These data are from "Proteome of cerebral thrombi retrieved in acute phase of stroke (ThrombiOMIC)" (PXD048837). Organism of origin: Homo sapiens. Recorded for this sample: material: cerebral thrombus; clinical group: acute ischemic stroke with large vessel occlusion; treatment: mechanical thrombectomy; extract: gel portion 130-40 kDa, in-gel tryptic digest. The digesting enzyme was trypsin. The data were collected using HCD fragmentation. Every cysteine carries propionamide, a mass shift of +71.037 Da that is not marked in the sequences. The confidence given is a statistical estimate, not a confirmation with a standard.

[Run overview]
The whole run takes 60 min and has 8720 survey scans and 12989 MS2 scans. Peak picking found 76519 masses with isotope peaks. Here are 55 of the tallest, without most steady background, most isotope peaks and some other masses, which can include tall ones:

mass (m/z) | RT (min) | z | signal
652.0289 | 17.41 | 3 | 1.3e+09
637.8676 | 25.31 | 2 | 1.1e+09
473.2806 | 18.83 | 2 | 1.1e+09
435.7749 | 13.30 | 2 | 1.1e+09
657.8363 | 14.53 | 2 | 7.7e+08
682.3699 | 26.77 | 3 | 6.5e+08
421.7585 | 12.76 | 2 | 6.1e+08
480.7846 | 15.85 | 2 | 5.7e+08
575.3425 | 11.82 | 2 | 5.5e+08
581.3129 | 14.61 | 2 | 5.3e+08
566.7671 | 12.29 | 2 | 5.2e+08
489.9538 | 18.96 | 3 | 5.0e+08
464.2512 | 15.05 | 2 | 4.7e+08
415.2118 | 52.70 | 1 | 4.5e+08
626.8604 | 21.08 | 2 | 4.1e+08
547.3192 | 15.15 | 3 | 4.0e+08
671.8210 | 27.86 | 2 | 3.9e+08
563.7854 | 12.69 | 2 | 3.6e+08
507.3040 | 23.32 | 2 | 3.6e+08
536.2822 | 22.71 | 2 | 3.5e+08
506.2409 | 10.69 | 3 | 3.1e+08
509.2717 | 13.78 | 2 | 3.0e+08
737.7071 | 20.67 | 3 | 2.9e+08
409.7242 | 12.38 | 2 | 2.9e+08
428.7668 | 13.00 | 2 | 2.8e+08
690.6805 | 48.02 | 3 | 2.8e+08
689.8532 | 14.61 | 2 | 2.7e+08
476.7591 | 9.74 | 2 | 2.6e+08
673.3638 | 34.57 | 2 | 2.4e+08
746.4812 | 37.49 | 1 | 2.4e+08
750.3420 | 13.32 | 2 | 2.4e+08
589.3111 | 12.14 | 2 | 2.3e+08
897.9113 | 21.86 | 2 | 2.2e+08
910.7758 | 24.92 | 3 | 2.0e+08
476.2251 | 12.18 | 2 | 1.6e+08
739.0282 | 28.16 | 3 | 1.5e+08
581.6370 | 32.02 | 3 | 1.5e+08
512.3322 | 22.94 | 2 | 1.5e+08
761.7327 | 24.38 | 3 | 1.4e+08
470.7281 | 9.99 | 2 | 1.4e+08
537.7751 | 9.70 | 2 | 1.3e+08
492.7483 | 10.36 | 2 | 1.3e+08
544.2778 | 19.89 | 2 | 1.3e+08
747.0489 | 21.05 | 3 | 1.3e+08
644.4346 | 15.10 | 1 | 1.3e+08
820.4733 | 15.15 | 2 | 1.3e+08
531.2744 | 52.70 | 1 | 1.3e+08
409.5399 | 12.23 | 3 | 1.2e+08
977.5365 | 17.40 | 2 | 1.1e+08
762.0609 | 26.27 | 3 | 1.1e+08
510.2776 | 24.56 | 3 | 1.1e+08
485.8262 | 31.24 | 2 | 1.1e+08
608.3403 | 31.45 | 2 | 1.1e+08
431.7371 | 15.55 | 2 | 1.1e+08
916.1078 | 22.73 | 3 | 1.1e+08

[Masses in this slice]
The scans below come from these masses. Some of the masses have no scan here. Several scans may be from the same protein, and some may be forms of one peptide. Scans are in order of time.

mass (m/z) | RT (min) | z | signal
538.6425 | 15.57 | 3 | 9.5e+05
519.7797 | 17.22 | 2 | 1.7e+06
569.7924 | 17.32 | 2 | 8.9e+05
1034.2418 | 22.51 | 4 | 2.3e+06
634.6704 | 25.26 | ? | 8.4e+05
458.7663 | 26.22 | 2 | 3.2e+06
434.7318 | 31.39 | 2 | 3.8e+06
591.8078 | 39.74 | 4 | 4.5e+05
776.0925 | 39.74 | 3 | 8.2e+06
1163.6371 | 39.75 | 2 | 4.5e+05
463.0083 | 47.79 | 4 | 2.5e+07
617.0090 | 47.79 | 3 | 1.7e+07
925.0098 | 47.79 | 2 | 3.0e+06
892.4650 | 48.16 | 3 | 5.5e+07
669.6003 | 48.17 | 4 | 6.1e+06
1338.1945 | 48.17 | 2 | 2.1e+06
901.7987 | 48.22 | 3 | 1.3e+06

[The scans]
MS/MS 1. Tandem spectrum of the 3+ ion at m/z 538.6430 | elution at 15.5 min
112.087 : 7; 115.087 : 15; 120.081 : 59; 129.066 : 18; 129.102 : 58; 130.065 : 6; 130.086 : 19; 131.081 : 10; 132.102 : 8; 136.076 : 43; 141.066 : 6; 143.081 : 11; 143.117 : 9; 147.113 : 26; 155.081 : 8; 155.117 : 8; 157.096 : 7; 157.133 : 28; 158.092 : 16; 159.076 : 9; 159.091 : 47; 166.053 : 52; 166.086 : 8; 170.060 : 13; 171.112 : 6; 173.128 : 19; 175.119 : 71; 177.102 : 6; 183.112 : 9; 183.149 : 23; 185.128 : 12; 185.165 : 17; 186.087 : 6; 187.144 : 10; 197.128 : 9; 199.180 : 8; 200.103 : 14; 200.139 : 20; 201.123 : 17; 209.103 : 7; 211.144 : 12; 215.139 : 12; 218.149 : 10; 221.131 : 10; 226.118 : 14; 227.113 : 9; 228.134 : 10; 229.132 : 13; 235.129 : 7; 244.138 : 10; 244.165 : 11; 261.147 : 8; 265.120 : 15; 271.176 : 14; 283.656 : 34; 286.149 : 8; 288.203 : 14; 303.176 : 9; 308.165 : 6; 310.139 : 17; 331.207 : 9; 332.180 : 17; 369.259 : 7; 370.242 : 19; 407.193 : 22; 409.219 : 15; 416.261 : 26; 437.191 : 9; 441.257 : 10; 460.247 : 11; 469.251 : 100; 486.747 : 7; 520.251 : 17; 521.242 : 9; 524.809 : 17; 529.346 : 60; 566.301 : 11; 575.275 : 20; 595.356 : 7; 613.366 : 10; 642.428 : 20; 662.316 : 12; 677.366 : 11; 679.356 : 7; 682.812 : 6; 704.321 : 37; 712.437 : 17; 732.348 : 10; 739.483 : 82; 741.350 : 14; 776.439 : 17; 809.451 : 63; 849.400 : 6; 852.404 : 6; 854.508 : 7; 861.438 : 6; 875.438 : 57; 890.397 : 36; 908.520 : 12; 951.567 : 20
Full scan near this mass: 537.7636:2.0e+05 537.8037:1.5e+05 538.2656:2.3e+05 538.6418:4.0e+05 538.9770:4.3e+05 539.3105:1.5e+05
Peak assignments:
mz,ion
175.12,y1
303.18,y2
416.26,y3
529.35,y4
642.43,y5
739.48,y6
370.24,y6 2+
854.51,y7
951.57,y8
524.81,y9 2+
244.14,b2
469.25,b4
235.13,b4 2+
566.30,b5
283.66,b5 2+
332.18,b6 2+
875.44,b8
486.75,b9 2+
158.09,y1-NH3
286.15,y2-NH3
227.11,b2-NH3
441.26,a4
310.14,PPD internal
407.19,PPPD internal
112.09,imm R-NH3
Possible sequences:
  SRPQPPPDPLLLQR - 99%
Protein: Fermitin family homolog 3 (FERMT3, Q86UX7)

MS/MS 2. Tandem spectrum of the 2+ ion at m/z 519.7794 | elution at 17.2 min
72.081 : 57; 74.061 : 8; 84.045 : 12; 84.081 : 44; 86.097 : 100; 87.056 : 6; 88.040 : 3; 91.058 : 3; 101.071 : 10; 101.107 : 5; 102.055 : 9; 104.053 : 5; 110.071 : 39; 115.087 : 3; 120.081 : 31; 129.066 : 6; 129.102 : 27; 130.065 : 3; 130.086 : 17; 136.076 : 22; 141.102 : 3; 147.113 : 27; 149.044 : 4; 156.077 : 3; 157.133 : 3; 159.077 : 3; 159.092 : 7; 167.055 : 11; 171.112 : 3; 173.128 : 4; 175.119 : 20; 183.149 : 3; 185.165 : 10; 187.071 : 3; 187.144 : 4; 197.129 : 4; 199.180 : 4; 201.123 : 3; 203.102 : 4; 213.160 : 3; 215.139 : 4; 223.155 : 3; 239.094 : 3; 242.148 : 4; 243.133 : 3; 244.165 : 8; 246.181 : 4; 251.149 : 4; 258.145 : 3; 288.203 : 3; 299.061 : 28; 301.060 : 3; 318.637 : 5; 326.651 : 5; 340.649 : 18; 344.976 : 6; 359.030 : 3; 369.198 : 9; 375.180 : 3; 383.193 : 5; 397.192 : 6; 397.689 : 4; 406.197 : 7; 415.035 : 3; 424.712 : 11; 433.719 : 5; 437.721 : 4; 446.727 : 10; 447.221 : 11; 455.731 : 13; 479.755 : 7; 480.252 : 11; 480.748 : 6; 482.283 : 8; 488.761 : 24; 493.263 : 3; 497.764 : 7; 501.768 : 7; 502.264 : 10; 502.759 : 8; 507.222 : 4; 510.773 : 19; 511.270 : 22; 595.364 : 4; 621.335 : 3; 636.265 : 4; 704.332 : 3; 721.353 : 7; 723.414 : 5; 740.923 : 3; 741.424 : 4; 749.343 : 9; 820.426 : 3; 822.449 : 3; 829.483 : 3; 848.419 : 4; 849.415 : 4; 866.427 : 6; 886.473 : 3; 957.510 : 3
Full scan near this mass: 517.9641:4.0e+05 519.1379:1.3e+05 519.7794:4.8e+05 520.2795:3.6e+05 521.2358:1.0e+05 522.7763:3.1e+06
Peak assignments: no ion series assigned
Possible sequences: no peptide assigned

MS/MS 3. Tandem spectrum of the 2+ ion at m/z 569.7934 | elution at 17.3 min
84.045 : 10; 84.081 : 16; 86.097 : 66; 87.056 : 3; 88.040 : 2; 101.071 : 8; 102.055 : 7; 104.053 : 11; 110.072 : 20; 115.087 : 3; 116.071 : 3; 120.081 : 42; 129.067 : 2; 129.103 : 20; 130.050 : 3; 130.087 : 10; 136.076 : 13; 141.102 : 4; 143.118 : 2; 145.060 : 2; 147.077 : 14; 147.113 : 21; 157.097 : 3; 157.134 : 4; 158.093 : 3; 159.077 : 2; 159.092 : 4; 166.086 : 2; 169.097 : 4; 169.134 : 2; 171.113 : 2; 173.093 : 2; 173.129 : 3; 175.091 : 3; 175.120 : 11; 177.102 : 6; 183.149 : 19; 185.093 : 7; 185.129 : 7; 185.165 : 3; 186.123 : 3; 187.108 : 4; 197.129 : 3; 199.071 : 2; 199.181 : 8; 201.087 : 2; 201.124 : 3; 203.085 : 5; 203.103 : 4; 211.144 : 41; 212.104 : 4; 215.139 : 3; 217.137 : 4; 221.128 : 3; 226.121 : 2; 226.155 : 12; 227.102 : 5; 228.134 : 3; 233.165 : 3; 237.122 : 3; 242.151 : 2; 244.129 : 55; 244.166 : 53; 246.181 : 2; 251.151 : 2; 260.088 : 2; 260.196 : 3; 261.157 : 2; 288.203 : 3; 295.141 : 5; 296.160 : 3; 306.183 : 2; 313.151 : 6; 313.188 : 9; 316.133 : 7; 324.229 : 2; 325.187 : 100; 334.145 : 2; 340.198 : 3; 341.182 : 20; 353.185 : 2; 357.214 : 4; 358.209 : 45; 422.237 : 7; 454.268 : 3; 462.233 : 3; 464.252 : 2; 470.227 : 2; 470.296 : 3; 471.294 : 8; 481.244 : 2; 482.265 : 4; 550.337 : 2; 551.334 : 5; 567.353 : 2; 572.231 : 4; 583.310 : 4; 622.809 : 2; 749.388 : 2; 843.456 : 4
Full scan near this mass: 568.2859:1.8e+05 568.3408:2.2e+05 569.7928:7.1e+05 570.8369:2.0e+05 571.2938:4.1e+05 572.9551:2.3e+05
Peak assignments:
mz,ion
147.08,y1
244.13,y2
357.21,y3
470.30,y4
567.35,y5
145.06,b2
260.09,b3
572.23,b6
129.07,y1-H2O
130.05,y1-NH3
226.12,y2-H2O
227.10,y2-NH3
84.05,imm Q-NH3
86.10,imm L/I
88.04,imm D
101.07,imm Q
Possible sequences:
  SGDPSQPLLPQ - 75%
  other - 25%
Protein: Band 3 anion transport protein (SLC4A1, P02730), if the peptide is right

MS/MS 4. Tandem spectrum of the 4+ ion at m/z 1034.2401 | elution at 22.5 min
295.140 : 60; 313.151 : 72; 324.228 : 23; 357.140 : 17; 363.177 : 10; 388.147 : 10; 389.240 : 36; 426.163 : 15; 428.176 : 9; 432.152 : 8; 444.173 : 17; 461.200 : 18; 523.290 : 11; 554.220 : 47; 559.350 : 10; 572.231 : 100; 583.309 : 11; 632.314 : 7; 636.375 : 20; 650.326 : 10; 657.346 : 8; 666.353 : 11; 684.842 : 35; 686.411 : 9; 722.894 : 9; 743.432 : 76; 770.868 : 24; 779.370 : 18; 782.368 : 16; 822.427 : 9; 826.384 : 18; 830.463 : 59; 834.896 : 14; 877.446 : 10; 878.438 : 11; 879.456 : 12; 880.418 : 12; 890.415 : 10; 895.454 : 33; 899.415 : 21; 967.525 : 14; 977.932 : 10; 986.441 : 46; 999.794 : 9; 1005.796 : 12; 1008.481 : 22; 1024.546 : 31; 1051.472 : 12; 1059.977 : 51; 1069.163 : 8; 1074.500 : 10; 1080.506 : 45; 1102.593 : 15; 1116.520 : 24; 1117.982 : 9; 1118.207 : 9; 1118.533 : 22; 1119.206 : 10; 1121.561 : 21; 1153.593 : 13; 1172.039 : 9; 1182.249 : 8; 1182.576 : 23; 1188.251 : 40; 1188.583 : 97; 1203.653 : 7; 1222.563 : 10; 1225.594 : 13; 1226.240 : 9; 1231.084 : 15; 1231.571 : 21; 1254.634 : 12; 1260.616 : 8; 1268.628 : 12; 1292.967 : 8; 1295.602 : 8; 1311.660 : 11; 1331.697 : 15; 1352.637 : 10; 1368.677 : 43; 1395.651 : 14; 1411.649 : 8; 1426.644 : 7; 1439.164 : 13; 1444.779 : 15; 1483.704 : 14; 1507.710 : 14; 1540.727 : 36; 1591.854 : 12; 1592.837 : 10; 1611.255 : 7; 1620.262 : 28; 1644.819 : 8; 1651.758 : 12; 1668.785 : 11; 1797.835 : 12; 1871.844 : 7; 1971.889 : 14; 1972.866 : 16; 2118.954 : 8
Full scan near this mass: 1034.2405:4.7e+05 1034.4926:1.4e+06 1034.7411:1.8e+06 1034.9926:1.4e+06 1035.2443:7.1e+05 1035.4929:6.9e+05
Peak assignments:
mz,ion
389.24,y3
559.35,y5
743.43,y7
830.46,y8
967.53,y9
1024.55,y10
1153.59,y11
1254.63,y12
1311.66,y13
1368.68,y14
684.84,y14 2+
1483.70,y15
1540.73,y16
770.87,y16 2+
1668.79,y17
834.90,y17 2+
1797.84,y18
899.42,y18 2+
1971.89,y19
986.44,y19 2+
2118.95,y20
1059.98,y20 2+
1116.52,y21 2+
1231.08,y23 2+
1295.60,y24 2+
1395.65,y26 2+
1439.16,y27 2+
1507.71,y28 2+
1620.26,y30 2+
1080.51,y30 3+
1118.21,y31 3+
1188.25,y33 3+
357.14,b4
444.17,b5
572.23,b6
782.37,b8
895.45,b9
1651.76,y17-NH3
826.38,y17-NH3 2+
890.42,y18-H2O 2+
977.93,y19-NH3 2+
1051.47,y20-NH3 2+
1172.04,y22-NH3 2+
1222.56,y23-NH3 2+
1611.26,y30-H2O 2+
426.16,b5-H2O
554.22,b6-H2O
877.45,b9-H2O
878.44,b9-NH3
295.14,PSQ-H2O internal
313.15,PSQ internal
324.23,PLL internal
363.18,PQH internal
428.18,DPSQ internal
523.29,PSQPL internal
636.38,PSQPLL internal
650.33,PQHSSL internal
1118.53,y31 3+ isotope
1188.58,y33 3+ isotope
Possible sequences:
  SGDPSQPLLPQHSSLETQLFCEQGDGGTEGHSPSGILEK - 99%
Protein: Band 3 anion transport protein (SLC4A1, P02730)

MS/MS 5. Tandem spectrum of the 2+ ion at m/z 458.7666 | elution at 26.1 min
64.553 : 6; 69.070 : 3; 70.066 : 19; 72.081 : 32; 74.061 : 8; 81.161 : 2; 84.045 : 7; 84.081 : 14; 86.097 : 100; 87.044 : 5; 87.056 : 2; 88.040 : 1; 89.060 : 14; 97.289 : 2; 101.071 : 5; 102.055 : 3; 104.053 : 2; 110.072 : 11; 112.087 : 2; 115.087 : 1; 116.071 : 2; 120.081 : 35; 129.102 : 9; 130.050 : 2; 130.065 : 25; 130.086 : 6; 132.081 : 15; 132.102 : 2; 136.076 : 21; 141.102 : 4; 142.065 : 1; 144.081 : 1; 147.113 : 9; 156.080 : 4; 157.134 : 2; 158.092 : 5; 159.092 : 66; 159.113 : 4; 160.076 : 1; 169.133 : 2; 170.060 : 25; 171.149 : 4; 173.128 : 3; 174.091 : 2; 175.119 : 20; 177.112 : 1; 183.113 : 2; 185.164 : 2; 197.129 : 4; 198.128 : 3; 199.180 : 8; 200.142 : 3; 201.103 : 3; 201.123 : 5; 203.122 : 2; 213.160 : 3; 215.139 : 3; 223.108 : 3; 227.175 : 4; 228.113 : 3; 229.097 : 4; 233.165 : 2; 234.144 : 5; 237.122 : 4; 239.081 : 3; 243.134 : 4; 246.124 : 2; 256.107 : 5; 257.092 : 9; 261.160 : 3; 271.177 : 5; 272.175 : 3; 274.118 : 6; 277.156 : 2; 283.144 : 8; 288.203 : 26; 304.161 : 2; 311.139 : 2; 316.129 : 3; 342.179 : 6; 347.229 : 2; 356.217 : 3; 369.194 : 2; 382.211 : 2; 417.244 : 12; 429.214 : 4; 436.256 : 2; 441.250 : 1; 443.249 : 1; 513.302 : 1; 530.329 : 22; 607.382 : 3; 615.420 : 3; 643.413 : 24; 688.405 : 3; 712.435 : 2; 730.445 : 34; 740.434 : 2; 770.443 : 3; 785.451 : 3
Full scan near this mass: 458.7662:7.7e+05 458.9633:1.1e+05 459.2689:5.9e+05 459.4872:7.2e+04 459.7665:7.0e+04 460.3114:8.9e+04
Peak assignments:
mz,ion
175.12,y1
288.20,y2
417.24,y3
530.33,y4
643.41,y5
730.45,y6
274.12,b2
158.09,y1-NH3
271.18,y2-NH3
513.30,y4-NH3
712.44,y6-H2O
256.11,b2-H2O
369.19,b3-H2O
246.12,a2
173.13,SL-CO internal
183.11,SL-H2O internal
199.18,LL-CO internal
201.12,SL internal
215.14,LE-CO internal
227.18,LL internal
243.13,LE internal
356.22,LLE internal
443.25,SLLE internal
84.05,imm E-H2O
86.10,imm L/I
102.06,imm E
112.09,imm R-NH3
159.09,imm W
Possible sequences:
  WSLLELR - 99%
Protein: Band 3 anion transport protein (SLC4A1, P02730)

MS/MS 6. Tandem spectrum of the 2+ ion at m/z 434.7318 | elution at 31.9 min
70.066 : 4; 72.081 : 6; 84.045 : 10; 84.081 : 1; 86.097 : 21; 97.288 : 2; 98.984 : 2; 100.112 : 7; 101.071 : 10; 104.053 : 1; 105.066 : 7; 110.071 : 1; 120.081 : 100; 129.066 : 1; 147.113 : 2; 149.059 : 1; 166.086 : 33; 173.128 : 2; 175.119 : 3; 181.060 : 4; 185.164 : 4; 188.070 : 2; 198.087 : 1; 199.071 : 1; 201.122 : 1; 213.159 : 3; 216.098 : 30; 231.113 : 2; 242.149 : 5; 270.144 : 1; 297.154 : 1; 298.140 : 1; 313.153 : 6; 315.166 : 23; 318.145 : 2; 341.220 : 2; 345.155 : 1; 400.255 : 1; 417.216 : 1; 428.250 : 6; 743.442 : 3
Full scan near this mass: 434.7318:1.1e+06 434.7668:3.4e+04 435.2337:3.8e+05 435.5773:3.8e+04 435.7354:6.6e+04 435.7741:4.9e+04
Peak assignments: no ion series assigned
Possible sequences: unassigned

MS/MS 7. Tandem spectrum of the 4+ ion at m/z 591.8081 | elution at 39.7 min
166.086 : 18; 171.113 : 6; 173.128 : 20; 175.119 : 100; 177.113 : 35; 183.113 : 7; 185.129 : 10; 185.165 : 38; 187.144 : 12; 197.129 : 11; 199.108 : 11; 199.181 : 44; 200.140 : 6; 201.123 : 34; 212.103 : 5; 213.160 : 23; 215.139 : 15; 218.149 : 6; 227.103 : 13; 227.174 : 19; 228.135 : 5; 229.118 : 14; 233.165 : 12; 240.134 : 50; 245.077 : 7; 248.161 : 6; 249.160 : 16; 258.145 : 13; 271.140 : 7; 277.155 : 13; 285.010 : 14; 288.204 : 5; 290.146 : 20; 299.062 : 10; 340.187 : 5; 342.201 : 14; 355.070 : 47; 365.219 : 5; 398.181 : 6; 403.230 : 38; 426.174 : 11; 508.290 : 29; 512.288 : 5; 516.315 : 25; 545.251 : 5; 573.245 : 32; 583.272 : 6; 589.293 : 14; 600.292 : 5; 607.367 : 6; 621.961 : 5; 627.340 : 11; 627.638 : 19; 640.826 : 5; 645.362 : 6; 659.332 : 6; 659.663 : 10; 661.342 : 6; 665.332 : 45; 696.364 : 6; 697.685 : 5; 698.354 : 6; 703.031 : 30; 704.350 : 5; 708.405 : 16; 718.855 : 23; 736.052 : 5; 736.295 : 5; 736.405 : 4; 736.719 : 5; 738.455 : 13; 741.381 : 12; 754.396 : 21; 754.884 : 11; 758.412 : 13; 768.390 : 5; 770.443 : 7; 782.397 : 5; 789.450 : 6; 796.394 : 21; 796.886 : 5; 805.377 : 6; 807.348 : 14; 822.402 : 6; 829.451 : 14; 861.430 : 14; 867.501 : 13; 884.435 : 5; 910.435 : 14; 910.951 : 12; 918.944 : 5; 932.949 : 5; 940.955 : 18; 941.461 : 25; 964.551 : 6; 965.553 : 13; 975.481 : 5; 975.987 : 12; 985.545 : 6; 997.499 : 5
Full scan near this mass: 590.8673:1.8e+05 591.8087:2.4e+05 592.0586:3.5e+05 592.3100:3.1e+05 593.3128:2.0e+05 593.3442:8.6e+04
Peak assignments:
mz,ion
175.12,y1
290.15,y2
403.23,y3
516.32,y4
758.41,y6
829.45,y7
985.55,y9
940.96,y17 2+
997.50,y18 2+
258.15,b3
627.34,y5-NH3
240.13,b3-H2O
228.14,AGV internal
342.20,LLD internal
941.46,y17 2+ isotope
Possible sequences:
  GTVLLDLQETSLAGVANQLLDR and a calcium ion in place of two protons (+37.947 Da), position not fixed by the fragments - 40%
  other - 60%
Protein: Band 3 anion transport protein (SLC4A1, P02730), if the peptide is right

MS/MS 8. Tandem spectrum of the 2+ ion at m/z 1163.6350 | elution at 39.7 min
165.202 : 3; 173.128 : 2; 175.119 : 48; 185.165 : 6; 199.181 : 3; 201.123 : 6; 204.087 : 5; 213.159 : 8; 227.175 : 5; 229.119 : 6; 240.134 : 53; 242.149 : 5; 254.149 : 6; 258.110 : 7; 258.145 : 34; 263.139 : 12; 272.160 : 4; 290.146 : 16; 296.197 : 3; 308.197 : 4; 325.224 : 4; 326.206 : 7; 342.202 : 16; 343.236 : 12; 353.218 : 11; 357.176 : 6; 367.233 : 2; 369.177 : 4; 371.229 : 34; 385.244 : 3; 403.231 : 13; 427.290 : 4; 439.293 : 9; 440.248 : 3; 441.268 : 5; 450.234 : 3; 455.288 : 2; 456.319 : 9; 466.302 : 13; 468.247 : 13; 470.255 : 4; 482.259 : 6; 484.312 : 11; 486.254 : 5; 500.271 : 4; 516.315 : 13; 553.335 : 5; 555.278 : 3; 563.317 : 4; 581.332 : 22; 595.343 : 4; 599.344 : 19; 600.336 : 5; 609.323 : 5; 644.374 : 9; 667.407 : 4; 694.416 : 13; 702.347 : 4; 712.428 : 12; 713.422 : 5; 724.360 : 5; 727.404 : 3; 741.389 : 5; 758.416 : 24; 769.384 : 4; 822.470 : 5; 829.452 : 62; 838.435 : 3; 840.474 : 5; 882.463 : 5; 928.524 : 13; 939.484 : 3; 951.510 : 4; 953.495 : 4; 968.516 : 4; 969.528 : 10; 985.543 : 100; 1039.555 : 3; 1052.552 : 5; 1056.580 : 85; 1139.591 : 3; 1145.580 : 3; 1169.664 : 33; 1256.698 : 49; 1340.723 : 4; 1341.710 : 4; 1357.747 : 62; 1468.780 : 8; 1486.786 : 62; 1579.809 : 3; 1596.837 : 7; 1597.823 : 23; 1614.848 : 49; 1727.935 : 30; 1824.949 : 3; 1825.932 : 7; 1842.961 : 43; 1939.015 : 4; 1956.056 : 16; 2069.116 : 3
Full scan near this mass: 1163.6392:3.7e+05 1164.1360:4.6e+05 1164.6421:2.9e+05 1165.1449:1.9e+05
Peak assignments:
mz,ion
175.12,y1
290.15,y2
403.23,y3
516.32,y4
644.37,y5
758.42,y6
829.45,y7
928.52,y8
985.54,y9
1056.58,y10
1169.66,y11
1256.70,y12
1357.75,y13
1486.79,y14
1614.85,y15
1727.94,y16
1842.96,y17
1956.06,y18
2069.12,y19
258.15,b3
371.23,b4
484.31,b5
599.34,b6
712.43,b7
840.47,b8
969.53,b9
741.39,y6-NH3
968.52,y9-NH3
1039.56,y10-NH3
1340.72,y13-NH3
1468.78,y14-H2O
1596.84,y15-H2O
1597.82,y15-NH3
1824.95,y17-H2O
1825.93,y17-NH3
1939.02,y18-NH3
240.13,b3-H2O
353.22,b4-H2O
466.30,b5-H2O
581.33,b6-H2O
694.42,b7-H2O
822.47,b8-H2O
951.51,b9-H2O
1052.55,b10-H2O
1139.59,b11-H2O
343.24,a4
456.32,a5
173.13,TV-CO internal
185.17,VL-CO internal
199.18,LL-CO internal
201.12,TV internal
213.16,VL internal
227.18,LL internal
229.12,LD internal
242.15,LQ internal
254.15,SLA-H2O internal
258.11,QE internal
272.16,SLA internal
342.20,LLD internal
357.18,DLQ internal
427.29,TVLL internal
441.27,VLLD internal
455.29,LLDL internal
Possible sequences:
  GTVLLDLQETSLAGVANQLLDR - 99%
Protein: Band 3 anion transport protein (SLC4A1, P02730)

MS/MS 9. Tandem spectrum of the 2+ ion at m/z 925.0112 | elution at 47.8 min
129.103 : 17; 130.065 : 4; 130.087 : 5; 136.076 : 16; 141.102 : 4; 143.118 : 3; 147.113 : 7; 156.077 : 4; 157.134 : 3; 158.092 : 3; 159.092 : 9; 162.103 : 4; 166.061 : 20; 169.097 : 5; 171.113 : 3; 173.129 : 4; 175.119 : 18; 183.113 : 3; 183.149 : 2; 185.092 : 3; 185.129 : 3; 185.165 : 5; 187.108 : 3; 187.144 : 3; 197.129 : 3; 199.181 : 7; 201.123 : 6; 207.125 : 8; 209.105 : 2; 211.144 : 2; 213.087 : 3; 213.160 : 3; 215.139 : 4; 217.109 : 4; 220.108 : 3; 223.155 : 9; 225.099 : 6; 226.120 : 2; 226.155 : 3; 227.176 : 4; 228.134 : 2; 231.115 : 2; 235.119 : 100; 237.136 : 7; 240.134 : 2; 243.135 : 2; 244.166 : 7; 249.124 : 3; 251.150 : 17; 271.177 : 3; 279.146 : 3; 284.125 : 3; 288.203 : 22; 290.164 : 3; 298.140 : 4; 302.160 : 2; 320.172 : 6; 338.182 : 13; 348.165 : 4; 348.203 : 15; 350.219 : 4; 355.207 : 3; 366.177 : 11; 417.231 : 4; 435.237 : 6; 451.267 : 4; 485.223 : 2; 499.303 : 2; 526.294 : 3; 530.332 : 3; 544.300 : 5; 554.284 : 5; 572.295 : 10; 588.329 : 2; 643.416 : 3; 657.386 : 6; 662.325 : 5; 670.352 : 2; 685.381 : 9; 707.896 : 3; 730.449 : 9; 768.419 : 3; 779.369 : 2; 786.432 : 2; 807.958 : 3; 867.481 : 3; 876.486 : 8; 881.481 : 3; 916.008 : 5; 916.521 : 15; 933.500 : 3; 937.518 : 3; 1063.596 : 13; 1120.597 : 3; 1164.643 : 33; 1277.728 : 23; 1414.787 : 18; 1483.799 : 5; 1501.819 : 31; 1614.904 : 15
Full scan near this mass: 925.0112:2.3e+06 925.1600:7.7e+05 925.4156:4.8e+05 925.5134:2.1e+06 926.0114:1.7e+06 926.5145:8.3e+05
Relative to scan 5, the neutral mass is about 932.49 Da heavier. Shared peaks include that scan's y1, y2, y4, y5 and y6.
Peak assignments:
mz,ion
175.12,y1
288.20,y2
530.33,y4
643.42,y5
730.45,y6
916.52,y7
1063.60,y8
1164.64,y9
1277.73,y10
1414.79,y11
707.90,y11 2+
1501.82,y12
1614.90,y13
807.96,y13 2+
876.49,y14 2+
235.12,b2
348.20,b3
435.24,b4
572.30,b5
685.38,b6
786.43,b7
933.50,b8
158.09,y1-NH3
271.18,y2-NH3
1483.80,y12-H2O
867.48,y14-H2O 2+
217.11,b2-H2O
554.28,b5-H2O
768.42,b7-H2O
207.13,a2
544.30,a5
657.39,a6
916.01,parent-H2O 2+
173.13,LS-CO internal
183.11,LS-H2O internal
187.14,LT-CO internal
197.13,LT-H2O internal
199.18,LL-CO internal
201.12,LS internal
215.14,LT internal
223.16,HL-CO internal
225.10,SH internal
227.18,LL internal
231.12,TF-H2O internal
243.14,LE internal
249.12,TF internal
251.15,HL internal
320.17,HLS-H2O internal
338.18,HLS internal
451.27,LSHL internal
159.09,imm W
Possible sequences:
  PHLSHLTFWSLLELR - 99%
Protein: Band 3 anion transport protein (SLC4A1, P02730)

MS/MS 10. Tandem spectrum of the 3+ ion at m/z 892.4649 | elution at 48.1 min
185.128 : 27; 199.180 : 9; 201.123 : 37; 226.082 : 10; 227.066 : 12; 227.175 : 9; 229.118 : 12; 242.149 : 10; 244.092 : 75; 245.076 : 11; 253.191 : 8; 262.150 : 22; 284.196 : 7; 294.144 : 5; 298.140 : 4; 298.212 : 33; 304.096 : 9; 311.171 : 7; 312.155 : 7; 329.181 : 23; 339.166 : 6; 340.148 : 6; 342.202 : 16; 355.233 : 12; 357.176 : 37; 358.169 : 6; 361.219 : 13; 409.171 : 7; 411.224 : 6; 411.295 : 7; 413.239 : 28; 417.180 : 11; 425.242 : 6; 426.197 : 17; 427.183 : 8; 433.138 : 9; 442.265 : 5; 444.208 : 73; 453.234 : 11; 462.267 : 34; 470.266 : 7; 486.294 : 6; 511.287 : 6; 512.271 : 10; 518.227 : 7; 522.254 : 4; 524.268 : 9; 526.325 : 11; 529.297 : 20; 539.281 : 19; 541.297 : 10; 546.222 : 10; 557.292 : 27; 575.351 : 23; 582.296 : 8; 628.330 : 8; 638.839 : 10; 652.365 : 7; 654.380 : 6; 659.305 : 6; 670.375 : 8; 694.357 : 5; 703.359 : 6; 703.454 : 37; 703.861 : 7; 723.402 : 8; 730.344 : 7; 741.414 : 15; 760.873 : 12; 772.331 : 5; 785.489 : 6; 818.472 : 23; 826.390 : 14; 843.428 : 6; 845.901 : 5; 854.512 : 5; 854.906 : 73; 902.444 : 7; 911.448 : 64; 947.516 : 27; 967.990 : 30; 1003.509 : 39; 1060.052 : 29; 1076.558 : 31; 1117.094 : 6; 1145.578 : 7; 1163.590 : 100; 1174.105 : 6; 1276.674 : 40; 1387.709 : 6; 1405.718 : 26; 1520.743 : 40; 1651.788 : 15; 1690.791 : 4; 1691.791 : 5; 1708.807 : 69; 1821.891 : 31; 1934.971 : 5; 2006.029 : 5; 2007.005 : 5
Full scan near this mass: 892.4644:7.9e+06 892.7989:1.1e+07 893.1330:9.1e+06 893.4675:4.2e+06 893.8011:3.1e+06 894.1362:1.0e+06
Peak assignments:
mz,ion
262.15,y2
361.22,y3
462.27,y4
575.35,y5
818.47,y7
947.52,y8
1076.56,y9
1163.59,y10
582.30,y10 2+
1276.67,y11
638.84,y11 2+
1405.72,y12
703.36,y12 2+
1520.74,y13
760.87,y13 2+
1651.79,y14
826.39,y14 2+
1708.81,y15
854.91,y15 2+
1821.89,y16
911.45,y16 2+
1934.97,y17
967.99,y17 2+
1003.51,y18 2+
1060.05,y19 2+
1174.11,y21 2+
201.12,b2
329.18,b3
444.21,b4
557.29,b5
670.38,b6
741.41,b7
1145.58,y10-H2O
1387.71,y12-H2O
694.36,y12-H2O 2+
1690.79,y15-H2O
1691.79,y15-NH3
845.90,y15-H2O 2+
902.44,y16-H2O 2+
311.17,b3-H2O
312.16,b3-NH3
426.20,b4-H2O
427.18,b4-NH3
539.28,b5-H2O
652.37,b6-H2O
723.40,b7-H2O
529.30,a5
185.13,IA internal
199.18,II-CO internal
227.07,DE-H2O internal
227.18,II internal
229.12,DI internal
242.15,LQ internal
244.09,QD internal
245.08,DE internal
284.20,ILG internal
298.21,IIA internal
304.10,GMD internal
342.20,DII internal
355.23,AILG internal
357.18,LQD internal
411.30,IIAI internal
413.24,DIIA internal
417.18,LGMD internal
433.14,GMDE internal
703.86,y12 2+ isotope
Possible sequences:
  SLQDIIAILGMDELSEEDKLTVSR - 99%
Protein: ATP synthase F(1) complex subunit beta, mitochondrial (ATP5F1B, P06576)

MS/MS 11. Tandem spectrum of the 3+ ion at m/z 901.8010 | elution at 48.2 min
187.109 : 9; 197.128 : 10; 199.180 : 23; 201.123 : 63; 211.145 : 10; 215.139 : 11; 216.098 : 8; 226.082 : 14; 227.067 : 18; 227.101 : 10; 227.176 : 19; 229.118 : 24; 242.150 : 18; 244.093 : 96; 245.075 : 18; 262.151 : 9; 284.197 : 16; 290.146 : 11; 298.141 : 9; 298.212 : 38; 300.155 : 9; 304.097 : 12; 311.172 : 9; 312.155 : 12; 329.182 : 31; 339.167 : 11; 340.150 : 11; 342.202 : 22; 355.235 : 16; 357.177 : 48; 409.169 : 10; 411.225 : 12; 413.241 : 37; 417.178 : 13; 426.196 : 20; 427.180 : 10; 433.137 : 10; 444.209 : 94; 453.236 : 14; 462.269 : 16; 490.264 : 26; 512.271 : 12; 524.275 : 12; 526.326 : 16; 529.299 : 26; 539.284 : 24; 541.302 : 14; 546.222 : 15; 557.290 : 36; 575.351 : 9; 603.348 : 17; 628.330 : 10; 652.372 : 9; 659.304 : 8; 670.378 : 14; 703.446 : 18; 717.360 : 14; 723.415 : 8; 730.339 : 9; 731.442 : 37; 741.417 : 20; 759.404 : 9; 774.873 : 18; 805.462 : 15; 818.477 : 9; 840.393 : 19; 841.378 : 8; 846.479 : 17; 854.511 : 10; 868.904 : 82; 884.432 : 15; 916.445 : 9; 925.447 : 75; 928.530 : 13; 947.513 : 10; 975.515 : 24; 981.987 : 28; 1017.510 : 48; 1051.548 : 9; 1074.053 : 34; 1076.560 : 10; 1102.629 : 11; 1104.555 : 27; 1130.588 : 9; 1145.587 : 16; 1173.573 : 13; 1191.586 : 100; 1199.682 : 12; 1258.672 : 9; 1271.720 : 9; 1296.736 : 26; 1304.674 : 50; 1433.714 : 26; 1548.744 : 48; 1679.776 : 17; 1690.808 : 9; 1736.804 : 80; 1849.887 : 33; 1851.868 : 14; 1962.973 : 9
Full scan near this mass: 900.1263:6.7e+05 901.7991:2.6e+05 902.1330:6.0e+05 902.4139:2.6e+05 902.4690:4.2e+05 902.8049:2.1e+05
Compared with scan 10, the neutral mass is about 28.01 Da heavier. Recurring here: that scan's b2, b3, b4, b5, b6 and b7. Moved by the same mass: scan 10's y4 to 490.26, y5 to 603.35, y8 to 975.52, y9 to 1104.56, y10 to 1191.59.
Peak assignments:
mz,ion
290.15,y2
490.26,y4
603.35,y5
731.44,y6
975.52,y8
1104.56,y9
1191.59,y10
1304.67,y11
1433.71,y12
717.36,y12 2+
1548.74,y13
774.87,y13 2+
1679.78,y14
840.39,y14 2+
1736.80,y15
868.90,y15 2+
1849.89,y16
925.45,y16 2+
1962.97,y17
981.99,y17 2+
1017.51,y18 2+
1074.05,y19 2+
1130.59,y20 2+
201.12,b2
329.18,b3
444.21,b4
557.29,b5
670.38,b6
741.42,b7
1173.57,y10-H2O
916.45,y16-H2O 2+
311.17,b3-H2O
312.16,b3-NH3
426.20,b4-H2O
427.18,b4-NH3
539.28,b5-H2O
652.37,b6-H2O
529.30,a5
197.13,LT-H2O internal
199.18,II-CO internal
215.14,LT internal
216.10,QD-CO internal
227.07,DE-H2O internal
227.18,II internal
229.12,DI internal
242.15,LQ internal
244.09,QD internal
245.08,DE internal
284.20,ILG internal
298.21,IIA internal
304.10,GMD internal
342.20,DII internal
355.24,AILG internal
357.18,LQD internal
413.24,DIIA internal
417.18,LGMD internal
433.14,GMDE internal
Possible sequences:
  SLQDIIAILGMDELSEEDKLTVS[Formyl]R - 60%
  SLQDIIAILGMDELSEEDKLT[Formyl]VSR - 20%
  other - 20%
The peaks do not settle the modification site.
Protein: ATP synthase F(1) complex subunit beta, mitochondrial (ATP5F1B, P06576), if the peptide is right

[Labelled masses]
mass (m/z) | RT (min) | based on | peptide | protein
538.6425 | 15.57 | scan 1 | SRPQPPPDPLLLQR | FERMT3
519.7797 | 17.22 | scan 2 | unknown | -
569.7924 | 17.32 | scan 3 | SGDPSQPLLPQ (uncertain) | SLC4A1, if the peptide is right
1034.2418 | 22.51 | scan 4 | SGDPSQPLLPQHSSLETQLFCEQGDGGTEGHSPSGILEK | SLC4A1
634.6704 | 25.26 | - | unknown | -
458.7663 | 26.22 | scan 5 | WSLLELR | SLC4A1
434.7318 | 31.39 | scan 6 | unknown | -
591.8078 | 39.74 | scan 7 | GTVLLDLQETSLAGVANQLLDR + a calcium ion in place of two protons (+37.947 Da) (site open) (only a guess) | SLC4A1, if the peptide is right
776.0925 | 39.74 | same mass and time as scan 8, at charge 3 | GTVLLDLQETSLAGVANQLLDR | SLC4A1
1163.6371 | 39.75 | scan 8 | GTVLLDLQETSLAGVANQLLDR | SLC4A1
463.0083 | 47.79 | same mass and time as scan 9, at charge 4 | PHLSHLTFWSLLELR | SLC4A1
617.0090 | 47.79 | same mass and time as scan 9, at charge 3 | PHLSHLTFWSLLELR | SLC4A1
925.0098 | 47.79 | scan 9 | PHLSHLTFWSLLELR | SLC4A1
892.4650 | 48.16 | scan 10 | SLQDIIAILGMDELSEEDKLTVSR | ATP5F1B
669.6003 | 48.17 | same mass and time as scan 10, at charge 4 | SLQDIIAILGMDELSEEDKLTVSR | ATP5F1B
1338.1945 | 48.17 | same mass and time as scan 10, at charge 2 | SLQDIIAILGMDELSEEDKLTVSR | ATP5F1B
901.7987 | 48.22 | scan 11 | SLQDIIAILGMDELSEEDKLTVS[Formyl]R (uncertain) | ATP5F1B, if the peptide is right

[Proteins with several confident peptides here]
- Scans 4, 5, 8 and 9: 4 peptides of Band 3 anion transport protein (SLC4A1, P02730). These scans cover residues 97-111, 117-138 and 181-219 of its 911 residues. Scans 3 and 7 may belong here too.